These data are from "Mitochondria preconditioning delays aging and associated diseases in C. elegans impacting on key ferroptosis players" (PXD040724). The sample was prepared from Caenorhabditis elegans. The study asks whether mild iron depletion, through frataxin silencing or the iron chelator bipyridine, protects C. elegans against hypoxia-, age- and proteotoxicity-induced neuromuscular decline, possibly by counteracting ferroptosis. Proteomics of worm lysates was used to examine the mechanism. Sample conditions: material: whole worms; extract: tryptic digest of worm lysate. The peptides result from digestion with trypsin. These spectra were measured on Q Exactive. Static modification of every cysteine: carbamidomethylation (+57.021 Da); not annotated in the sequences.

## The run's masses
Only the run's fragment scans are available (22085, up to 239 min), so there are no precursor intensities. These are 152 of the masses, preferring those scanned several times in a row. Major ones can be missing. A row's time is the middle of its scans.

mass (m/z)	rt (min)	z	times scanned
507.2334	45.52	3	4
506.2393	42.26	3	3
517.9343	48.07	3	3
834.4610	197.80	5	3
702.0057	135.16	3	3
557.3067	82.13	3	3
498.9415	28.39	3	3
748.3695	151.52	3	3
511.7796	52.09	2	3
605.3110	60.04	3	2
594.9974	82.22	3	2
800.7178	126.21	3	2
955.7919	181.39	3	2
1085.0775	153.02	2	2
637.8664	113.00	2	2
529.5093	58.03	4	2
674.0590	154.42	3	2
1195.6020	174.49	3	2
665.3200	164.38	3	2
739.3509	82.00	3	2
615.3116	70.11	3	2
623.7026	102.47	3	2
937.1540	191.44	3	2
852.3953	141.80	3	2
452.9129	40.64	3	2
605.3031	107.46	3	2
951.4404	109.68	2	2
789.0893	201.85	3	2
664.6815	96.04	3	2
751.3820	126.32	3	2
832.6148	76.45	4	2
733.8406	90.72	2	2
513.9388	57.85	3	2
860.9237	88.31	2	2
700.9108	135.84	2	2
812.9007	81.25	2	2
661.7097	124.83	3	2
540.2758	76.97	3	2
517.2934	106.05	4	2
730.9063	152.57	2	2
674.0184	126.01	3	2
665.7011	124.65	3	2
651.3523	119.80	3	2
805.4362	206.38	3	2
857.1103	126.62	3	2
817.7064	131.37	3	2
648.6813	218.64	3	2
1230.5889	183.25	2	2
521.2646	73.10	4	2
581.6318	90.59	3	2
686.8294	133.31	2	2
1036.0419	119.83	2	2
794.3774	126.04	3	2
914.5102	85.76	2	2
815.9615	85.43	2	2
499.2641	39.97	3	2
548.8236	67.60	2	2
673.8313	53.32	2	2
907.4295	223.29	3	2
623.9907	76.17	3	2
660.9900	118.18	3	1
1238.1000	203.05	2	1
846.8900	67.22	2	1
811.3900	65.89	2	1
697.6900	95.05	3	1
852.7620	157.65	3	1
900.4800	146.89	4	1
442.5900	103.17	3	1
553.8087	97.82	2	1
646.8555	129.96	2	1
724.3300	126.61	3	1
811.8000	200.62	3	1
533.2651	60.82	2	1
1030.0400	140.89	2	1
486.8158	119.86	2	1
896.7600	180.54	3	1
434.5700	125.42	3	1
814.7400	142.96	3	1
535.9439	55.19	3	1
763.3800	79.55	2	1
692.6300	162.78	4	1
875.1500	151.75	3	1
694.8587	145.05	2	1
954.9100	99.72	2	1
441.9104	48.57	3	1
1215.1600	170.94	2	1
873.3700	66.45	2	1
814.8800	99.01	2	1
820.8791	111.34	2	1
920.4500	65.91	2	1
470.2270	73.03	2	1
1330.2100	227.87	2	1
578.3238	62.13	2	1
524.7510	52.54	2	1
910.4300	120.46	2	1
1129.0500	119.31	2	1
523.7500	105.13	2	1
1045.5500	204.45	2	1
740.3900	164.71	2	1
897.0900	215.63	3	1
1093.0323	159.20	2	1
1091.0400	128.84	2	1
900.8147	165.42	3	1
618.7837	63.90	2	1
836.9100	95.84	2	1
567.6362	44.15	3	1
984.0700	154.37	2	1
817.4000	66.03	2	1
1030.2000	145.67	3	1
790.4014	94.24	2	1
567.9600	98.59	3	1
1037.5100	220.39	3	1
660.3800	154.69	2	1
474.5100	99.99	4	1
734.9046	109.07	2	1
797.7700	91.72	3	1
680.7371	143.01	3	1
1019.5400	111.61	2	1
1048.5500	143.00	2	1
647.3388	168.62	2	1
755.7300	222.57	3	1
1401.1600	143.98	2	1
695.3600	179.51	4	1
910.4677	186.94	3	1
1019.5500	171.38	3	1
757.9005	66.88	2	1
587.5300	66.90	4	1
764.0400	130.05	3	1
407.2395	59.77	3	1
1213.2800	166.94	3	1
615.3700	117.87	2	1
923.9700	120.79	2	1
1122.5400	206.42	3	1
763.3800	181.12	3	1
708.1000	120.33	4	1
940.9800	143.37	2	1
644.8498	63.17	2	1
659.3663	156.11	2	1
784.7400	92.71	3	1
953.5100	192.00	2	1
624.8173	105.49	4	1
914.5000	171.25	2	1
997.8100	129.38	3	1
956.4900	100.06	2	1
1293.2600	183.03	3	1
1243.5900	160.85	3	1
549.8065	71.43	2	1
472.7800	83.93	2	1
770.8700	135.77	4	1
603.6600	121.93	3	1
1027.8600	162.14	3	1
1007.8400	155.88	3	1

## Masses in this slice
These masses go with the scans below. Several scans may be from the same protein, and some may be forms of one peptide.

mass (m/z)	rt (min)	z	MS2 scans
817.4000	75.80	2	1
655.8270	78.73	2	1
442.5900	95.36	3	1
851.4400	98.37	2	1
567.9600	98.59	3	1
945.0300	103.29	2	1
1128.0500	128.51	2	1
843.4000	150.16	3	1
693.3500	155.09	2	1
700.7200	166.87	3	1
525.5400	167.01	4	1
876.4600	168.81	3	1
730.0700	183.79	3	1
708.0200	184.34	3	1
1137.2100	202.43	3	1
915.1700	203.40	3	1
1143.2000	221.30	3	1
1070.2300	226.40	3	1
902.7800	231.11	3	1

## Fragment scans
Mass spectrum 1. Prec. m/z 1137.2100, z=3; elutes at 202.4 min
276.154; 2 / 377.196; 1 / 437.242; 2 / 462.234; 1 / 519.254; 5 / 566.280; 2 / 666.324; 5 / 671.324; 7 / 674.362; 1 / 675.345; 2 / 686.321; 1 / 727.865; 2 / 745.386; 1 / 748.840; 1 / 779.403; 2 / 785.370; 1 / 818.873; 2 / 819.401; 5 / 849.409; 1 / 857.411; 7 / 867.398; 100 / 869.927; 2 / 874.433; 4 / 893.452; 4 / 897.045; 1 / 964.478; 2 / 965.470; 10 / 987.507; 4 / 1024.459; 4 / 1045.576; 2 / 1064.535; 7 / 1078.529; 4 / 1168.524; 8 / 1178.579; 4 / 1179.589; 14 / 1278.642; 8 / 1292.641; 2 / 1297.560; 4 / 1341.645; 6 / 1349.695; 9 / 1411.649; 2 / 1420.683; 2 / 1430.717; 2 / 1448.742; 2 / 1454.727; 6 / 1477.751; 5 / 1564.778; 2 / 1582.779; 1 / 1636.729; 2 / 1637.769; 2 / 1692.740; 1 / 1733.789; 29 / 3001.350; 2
Hits: {"HLDQEQTIVNYIQMMSGAAVTNANLFGWEK isolated at M+1": 0.99}
Source protein: Kinetochore-associated protein rod-1 (rod-1, Q20849)
Peak annotations:
mz,ion
276.154,y2
462.234,y3
519.254,y4
666.324,y5
671.324,b11²⁺
675.345,y12²⁺
727.865,b12²⁺
779.403,y6
857.411,b14²⁺
893.452,y7
964.478,y8
965.470,b8
1064.535,b9
1078.529,y9
1178.579,b10
1179.589,y10
1278.642,y11
1341.645,b11
1349.695,y12
1454.727,b12
1477.751,y14
1564.778,y15
1582.779,b13

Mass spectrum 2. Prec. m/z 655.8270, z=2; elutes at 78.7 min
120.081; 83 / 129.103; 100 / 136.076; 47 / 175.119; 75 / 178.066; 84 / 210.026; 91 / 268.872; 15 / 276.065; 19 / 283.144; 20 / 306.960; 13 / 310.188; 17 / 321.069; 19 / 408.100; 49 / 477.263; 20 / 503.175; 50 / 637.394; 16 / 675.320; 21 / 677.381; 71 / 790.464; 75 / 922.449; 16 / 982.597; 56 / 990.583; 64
Hits: {"CCSIISIASTAK": 0.90}
Source protein: Kinetochore-associated protein rod-1 (rod-1, Q20849)
Peak annotations:
mz,ion
129.103,y1-H2O
321.069,b2
408.100,b3
477.263,y5
503.175,b4-H2O
677.381,y7
790.464,y8
990.583,y10

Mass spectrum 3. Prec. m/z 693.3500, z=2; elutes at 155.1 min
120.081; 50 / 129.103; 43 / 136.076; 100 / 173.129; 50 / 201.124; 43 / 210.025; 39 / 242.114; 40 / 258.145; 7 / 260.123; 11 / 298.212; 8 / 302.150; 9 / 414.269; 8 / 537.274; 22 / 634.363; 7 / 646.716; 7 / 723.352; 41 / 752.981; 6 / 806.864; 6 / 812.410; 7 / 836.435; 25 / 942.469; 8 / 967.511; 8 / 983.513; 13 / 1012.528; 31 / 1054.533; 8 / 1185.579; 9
Hits: {"SIMAFLWAYQR": 0.90}
Source protein: Kinetochore-associated protein rod-1 (rod-1, Q20849)
Peak annotations:
mz,ion
120.081,immonium F
136.076,immonium Y
173.129,a2
201.124,b2
537.274,y4
723.352,y5
836.435,y6
1054.533,y8
1185.579,y9

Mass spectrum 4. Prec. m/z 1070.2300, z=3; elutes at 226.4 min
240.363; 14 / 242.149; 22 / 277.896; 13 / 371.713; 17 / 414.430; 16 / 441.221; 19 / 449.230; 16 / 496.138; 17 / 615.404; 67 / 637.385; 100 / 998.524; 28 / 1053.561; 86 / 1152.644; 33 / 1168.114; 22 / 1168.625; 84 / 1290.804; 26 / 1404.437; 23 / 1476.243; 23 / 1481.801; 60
Hits: {"IQTTNNTTPADALTTAITDLVGELSLLEHR": 0.60, "something else": 0.40}
Source protein: Probable DNA-directed RNA polymerase II subunit RPB11 (rpb-11, Q9XVH6), if the peptide is right
Peak annotations:
mz,ion
242.149,b2
441.221,y3
1053.561,y9
1152.644,y10
1168.114,y22²⁺
1481.801,y13

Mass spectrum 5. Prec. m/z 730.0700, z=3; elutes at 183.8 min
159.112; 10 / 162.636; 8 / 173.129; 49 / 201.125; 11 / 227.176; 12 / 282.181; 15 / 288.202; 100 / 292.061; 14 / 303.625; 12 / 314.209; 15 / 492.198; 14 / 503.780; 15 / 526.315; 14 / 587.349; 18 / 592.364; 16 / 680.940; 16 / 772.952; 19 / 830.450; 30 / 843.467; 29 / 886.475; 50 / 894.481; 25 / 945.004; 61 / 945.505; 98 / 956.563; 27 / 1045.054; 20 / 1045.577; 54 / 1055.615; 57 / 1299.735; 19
Hits: {"VSITQDFVDKVLQQAIDLR": 0.99}
Source protein: Kinetochore-associated protein rod-1 (rod-1, Q20849)
Peak annotations:
mz,ion
159.112,a2
282.181,b3-H2O
288.202,y2
587.349,y5
592.364,y10²⁺
772.952,y13²⁺
830.450,y14²⁺
843.467,y7
894.481,y15²⁺
945.004,y16²⁺
945.505,y16²⁺ isotope
956.563,y8
1045.054,y18²⁺
1055.615,y9

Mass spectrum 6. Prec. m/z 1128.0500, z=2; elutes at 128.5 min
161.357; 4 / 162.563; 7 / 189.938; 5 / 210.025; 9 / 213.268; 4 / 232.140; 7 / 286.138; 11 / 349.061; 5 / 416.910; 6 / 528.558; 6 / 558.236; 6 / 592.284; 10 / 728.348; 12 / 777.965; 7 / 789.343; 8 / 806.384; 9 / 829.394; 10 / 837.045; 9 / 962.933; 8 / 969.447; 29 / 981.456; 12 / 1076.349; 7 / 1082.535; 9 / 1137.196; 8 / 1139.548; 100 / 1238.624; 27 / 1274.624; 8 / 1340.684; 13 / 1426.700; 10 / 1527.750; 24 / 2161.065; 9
Hits: {"AVDLEAETSTVGLYDVCTVGR": 0.99}
Source protein: Kinetochore-associated protein rod-1 (rod-1, Q20849)
Peak annotations:
mz,ion
232.140,y2
286.138,b3
592.284,y5
728.348,b7
806.384,y7
829.394,b8
969.447,y8
1082.535,y9
1139.548,y10
1238.624,y11
1426.700,y13
1527.750,y14

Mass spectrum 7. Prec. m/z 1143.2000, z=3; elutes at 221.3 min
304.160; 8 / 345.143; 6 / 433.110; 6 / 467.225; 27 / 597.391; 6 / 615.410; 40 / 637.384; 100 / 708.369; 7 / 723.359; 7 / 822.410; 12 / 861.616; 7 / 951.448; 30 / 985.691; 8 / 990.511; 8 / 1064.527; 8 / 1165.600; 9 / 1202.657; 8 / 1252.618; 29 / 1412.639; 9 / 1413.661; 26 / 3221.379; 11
Hits: {"SFTDTEVSELLSGADMFALCSTLENQLYER isolated at M+1": 0.90}
Source protein: Kinetochore-associated protein rod-1 (rod-1, Q20849)
Peak annotations:
mz,ion
304.160,y2
467.225,y3
708.369,y5
822.410,y6
951.448,y7
1064.527,y8
1165.600,y9
1252.618,y10
1412.639,y11

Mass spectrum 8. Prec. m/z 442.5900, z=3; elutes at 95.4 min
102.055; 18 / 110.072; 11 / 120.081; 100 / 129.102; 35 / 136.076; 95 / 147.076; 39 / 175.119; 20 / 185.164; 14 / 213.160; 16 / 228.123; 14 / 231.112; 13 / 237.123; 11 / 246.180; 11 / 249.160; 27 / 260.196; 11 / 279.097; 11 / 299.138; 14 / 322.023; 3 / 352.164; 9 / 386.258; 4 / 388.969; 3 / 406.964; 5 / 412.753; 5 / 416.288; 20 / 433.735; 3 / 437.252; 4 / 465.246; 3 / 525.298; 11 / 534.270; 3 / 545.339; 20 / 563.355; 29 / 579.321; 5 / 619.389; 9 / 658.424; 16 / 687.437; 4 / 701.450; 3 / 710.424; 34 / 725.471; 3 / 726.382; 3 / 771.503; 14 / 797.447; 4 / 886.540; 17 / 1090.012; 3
Hits: {"IYYDLIELKR": 0.90}
Source protein: Kinetochore-associated protein rod-1 (rod-1, Q20849)
Peak annotations:
mz,ion
102.055,immonium E
136.076,immonium Y
175.119,y1
249.160,a2
386.258,y6²⁺
525.298,y8²⁺
545.339,y4
658.424,y5
771.503,y6
886.540,y7

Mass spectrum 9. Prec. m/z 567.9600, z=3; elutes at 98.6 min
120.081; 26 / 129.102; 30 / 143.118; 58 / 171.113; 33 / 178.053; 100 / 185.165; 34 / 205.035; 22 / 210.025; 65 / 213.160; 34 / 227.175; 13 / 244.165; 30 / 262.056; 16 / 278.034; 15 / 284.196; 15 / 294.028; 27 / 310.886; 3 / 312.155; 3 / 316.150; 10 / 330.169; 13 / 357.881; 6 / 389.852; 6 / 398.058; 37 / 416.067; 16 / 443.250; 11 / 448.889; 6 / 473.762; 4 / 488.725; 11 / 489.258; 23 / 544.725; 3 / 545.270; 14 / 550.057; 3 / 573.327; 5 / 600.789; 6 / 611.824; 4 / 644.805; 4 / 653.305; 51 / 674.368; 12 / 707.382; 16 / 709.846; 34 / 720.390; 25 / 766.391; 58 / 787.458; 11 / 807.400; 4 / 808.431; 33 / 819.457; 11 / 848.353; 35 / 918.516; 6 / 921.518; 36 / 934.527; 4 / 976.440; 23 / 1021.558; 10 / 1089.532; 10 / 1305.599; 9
Hits: {"AVLLSELKDEDWQR": 0.90}
Source protein: Kinetochore-associated protein rod-1 (rod-1, Q20849)
Peak annotations:
mz,ion
143.118,a2
171.113,b2
284.196,b3
443.250,int LLSE
488.725,y7²⁺
489.258,y3
545.270,y8²⁺
600.789,y9-H2O²⁺
653.305,y10²⁺
709.846,y11²⁺
766.391,y12²⁺
807.400,y13-NH3²⁺
848.353,y6
976.440,y7
1089.532,y8
1305.599,y10
Apparently also in the isolation window: SDIVFTIDPK (2+, m/z 567.81): y2 244.165, b3 316.150, y5 573.327, y6 720.390, y7 819.457

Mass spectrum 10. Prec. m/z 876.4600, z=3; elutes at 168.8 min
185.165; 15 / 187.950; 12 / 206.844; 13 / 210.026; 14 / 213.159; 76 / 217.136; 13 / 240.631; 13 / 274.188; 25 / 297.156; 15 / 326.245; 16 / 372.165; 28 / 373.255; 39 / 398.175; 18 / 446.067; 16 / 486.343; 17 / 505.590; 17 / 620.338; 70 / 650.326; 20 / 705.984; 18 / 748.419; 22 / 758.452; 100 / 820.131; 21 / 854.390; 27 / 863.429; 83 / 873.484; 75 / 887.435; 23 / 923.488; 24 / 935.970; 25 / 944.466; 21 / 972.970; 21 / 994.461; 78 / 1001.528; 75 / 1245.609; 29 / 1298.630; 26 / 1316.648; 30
Hits: {"VLIAVEELENSLADEQDGSQIVVR isolated at M+1": 0.80, "VLIAVEELEN[Deamidated]SLADEQDGSQIVVR": 0.05}
Deamidation and a 13C precursor both add about 1 Da.
Source protein: Kinetochore-associated protein rod-1 (rod-1, Q20849)
Peak annotations (best match):
mz,ion
185.165,a2
213.159,b2
274.188,y2
326.245,b3
373.255,y3
486.343,y4
758.452,y7
873.484,y8
1001.528,y9
1245.609,y11
1298.630,y12-H2O
1316.648,y12

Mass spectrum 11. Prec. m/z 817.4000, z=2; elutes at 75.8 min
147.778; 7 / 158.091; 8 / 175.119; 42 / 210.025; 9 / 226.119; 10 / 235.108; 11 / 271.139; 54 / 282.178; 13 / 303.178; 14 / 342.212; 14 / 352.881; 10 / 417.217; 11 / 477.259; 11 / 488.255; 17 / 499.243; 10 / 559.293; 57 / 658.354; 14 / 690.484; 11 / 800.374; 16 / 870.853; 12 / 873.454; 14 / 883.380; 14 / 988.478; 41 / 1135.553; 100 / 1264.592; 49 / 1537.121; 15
Hits: {"VGNVEFDTNVAANAGR": 0.99}
Source protein: CUE domain-containing protein (tli-1, Q93565)
Peak annotations:
mz,ion
158.091,y1-NH3
175.119,y1
271.139,b3
303.178,y3
417.217,y4
488.255,y5
499.243,b5
559.293,y6
658.354,y7
873.454,y9
988.478,y10
1135.553,y11
1264.592,y12

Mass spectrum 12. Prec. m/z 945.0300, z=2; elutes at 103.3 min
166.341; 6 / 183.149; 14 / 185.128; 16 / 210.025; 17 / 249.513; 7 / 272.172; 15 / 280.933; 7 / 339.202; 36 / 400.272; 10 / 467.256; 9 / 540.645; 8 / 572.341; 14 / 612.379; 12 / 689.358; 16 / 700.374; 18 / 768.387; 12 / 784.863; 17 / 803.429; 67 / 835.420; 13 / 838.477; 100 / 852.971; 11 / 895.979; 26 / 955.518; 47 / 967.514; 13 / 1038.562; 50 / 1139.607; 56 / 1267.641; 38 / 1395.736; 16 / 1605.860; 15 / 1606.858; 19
Hits: {"LAVPIQQTAEPEIVQPR": 0.99}
Source protein: CUE domain-containing protein (tli-1, Q93565)
Peak annotations:
mz,ion
185.128,b2
272.172,y2
339.202,int PIQ
612.379,y5
689.358,y12-H2O²⁺
803.429,y14²⁺
838.477,y7
852.971,y15²⁺
967.514,y8
1038.562,y9
1139.607,y10
1267.641,y11
1395.736,y12
1605.860,y14
1606.858,y14 isotope

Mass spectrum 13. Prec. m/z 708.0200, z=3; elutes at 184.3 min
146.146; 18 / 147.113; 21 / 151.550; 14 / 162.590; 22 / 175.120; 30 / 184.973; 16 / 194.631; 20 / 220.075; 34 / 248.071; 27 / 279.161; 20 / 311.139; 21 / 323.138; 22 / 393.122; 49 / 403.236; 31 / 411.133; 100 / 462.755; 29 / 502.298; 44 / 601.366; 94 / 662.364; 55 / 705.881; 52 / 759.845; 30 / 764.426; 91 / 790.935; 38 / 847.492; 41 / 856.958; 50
Hits: {"CSYMGISPEHLIEMILTK": 0.90}
Source protein: Kinetochore-associated protein rod-1 (rod-1, Q20849)
Peak annotations:
mz,ion
147.113,y1
220.075,a2
248.071,b2
393.122,b3-H2O
411.133,b3
662.364,y11²⁺
705.881,y12²⁺
790.935,y14²⁺
847.492,y7

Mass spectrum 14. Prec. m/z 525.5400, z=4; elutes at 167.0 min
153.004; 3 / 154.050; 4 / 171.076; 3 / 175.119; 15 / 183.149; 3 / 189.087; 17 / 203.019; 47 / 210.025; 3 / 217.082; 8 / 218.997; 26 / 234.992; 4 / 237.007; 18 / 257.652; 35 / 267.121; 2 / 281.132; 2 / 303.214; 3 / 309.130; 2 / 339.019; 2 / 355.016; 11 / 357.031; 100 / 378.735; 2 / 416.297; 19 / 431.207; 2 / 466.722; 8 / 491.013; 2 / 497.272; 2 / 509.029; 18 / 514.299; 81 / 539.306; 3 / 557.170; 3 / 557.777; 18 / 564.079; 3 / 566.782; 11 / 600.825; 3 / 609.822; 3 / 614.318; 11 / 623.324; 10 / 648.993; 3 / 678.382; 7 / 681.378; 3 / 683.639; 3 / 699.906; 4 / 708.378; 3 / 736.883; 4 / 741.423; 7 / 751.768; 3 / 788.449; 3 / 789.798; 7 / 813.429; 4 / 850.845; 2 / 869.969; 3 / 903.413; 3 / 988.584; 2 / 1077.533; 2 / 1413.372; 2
Hits: {"KFDFWHAVTLLGGIPLER": 0.99}
Source protein: Kinetochore-associated protein rod-1 (rod-1, Q20849)
Peak annotations:
mz,ion
175.119,y1
257.652,y4²⁺
431.207,b6²⁺
466.722,b7²⁺
497.272,y4-NH3
514.299,y4
557.777,b9-H2O²⁺
566.782,b9²⁺
614.318,b10-H2O²⁺
623.324,b10²⁺
708.378,b12²⁺
736.883,b13²⁺
741.423,y7

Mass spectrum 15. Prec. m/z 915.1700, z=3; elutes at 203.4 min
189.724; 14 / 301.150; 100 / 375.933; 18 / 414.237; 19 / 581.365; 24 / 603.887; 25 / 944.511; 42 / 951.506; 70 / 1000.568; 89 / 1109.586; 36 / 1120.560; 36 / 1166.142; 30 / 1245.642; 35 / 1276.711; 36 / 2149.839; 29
Hits: {"NSVIISDLPSLAEQYLPFHAFLLR": 0.60, "something else": 0.40}
Source protein: Kinetochore-associated protein rod-1 (rod-1, Q20849), if the peptide is right
Peak annotations:
mz,ion
301.150,b3
414.237,b4
951.506,y16²⁺
1000.568,y8
1276.711,y10

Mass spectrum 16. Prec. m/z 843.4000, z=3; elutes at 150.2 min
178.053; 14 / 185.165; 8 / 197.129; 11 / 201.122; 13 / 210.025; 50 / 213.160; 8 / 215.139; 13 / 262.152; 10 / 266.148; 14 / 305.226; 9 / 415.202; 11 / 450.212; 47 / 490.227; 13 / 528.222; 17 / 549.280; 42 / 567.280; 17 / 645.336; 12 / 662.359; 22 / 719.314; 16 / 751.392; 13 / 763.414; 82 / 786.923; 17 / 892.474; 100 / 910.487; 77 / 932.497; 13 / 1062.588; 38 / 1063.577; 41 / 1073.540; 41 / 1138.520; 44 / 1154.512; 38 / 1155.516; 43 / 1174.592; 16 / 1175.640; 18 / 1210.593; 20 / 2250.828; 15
Hits: {"MGQIQDHNMVAETYFTLVGMSR": 0.90}
Source protein: Kinetochore-associated protein rod-1 (rod-1, Q20849)
Peak annotations:
mz,ion
185.165,int LV-CO
197.129,int TL-H2O
213.160,int LV
215.139,int TL
262.152,y2
450.212,y4
528.222,b9²⁺
549.280,y5
645.336,y6-NH3
662.359,y6
719.314,b13-H2O²⁺
763.414,y7
892.474,y8-H2O
910.487,y8
1073.540,y9
1154.512,b10
1155.516,b10 isotope
1174.592,y10

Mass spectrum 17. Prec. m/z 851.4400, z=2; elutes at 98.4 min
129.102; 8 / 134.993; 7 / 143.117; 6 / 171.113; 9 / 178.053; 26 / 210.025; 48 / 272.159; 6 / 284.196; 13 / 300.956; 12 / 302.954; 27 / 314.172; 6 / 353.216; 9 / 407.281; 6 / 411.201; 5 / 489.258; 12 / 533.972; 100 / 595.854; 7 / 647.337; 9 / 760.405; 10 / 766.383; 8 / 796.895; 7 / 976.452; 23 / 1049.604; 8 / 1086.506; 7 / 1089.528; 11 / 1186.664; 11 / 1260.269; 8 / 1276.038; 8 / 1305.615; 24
The same neutral mass as scan 9, in a different charge state and at about the same time. Shared peaks include scan 9's b2, b3, y3, y7, y8, y10 and y12²⁺.
Hits: {"AVLLSELKDEDWQR": 0.90}
Source protein: Kinetochore-associated protein rod-1 (rod-1, Q20849)
Peak annotations:
mz,ion
143.117,a2
171.113,b2
284.196,b3
489.258,y3
766.383,y12²⁺
976.452,y7
1089.528,y8
1305.615,y10

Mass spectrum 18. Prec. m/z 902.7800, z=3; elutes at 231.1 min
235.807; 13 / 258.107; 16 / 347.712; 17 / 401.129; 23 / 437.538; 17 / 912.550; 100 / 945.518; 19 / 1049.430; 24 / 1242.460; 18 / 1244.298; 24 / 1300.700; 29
Hits: {"CWAGEYLQGIVEMEQPILSVVER": 0.60, "something else": 0.40}
Source protein: Kinetochore-associated protein rod-1 (rod-1, Q20849), if the peptide is right
Peak annotations:
mz,ion
258.107,int EQ
912.550,y8
1300.700,y11

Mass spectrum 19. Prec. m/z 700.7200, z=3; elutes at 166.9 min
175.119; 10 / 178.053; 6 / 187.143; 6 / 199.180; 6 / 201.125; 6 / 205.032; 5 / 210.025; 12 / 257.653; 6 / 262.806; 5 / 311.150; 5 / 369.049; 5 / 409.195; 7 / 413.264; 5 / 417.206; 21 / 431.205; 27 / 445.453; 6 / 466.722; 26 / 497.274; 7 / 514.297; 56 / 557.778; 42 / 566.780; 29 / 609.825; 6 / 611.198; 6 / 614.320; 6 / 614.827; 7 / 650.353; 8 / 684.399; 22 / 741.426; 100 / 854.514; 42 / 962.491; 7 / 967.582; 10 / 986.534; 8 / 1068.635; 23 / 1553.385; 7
Hits: {"KFDFWHAVTLLGGIPLER isolated at M+1": 0.99}
Source protein: Kinetochore-associated protein rod-1 (rod-1, Q20849)
Peak annotations:
mz,ion
175.119,y1
201.125,int VT
257.653,y4²⁺
431.205,b6²⁺
466.722,b7²⁺
497.274,y4-NH3
514.297,y4
557.778,b9-H2O²⁺
566.780,b9²⁺
614.320,b10-H2O²⁺
614.827,b10-H2O²⁺ isotope
684.399,y6
741.426,y7
854.514,y8
967.582,y9
1068.635,y10

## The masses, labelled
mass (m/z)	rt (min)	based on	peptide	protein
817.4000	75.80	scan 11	VGNVEFDTNVAANAGR	tli-1
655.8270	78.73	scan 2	CCSIISIASTAK	rod-1
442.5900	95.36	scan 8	IYYDLIELKR	rod-1
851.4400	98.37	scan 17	AVLLSELKDEDWQR	rod-1
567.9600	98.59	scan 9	AVLLSELKDEDWQR	rod-1
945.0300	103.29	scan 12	LAVPIQQTAEPEIVQPR	tli-1
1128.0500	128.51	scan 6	AVDLEAETSTVGLYDVCTVGR	rod-1
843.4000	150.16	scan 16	MGQIQDHNMVAETYFTLVGMSR	rod-1
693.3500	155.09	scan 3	SIMAFLWAYQR	rod-1
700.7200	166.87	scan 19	KFDFWHAVTLLGGIPLER isolated at M+1	rod-1
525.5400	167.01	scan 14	KFDFWHAVTLLGGIPLER	rod-1
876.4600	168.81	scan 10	VLIAVEELENSLADEQDGSQIVVR isolated at M+1 (uncertain)	rod-1
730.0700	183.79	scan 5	VSITQDFVDKVLQQAIDLR	rod-1
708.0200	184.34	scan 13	CSYMGISPEHLIEMILTK	rod-1
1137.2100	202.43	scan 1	HLDQEQTIVNYIQMMSGAAVTNANLFGWEK isolated at M+1	rod-1
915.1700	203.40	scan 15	NSVIISDLPSLAEQYLPFHAFLLR (uncertain)	rod-1, if the peptide is right
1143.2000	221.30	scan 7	SFTDTEVSELLSGADMFALCSTLENQLYER isolated at M+1	rod-1
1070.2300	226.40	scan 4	IQTTNNTTPADALTTAITDLVGELSLLEHR (uncertain)	rpb-11, if the peptide is right
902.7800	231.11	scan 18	CWAGEYLQGIVEMEQPILSVVER (uncertain)	rod-1, if the peptide is right

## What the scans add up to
- Scans 1, 2, 3, 5, 6, 7, 8, 9, 10, 13, 14, 16, 17 and 19: 12 peptides of Kinetochore-associated protein rod-1 (rod-1, Q20849). These scans cover residues 9-29, 345-368, 431-452, 682-691, 744-773, 789-800, 1009-1022, 1042-1059, 1317-1334, 1398-1416, 1540-1550 and 1950-1979 of its 2049 residues. Scans 15 and 18 may belong here too.
- Scans 11 and 12: 2 peptides of CUE domain-containing protein (tli-1, Q93565). These scans cover residues 25-41 and 80-95 of its 243 residues.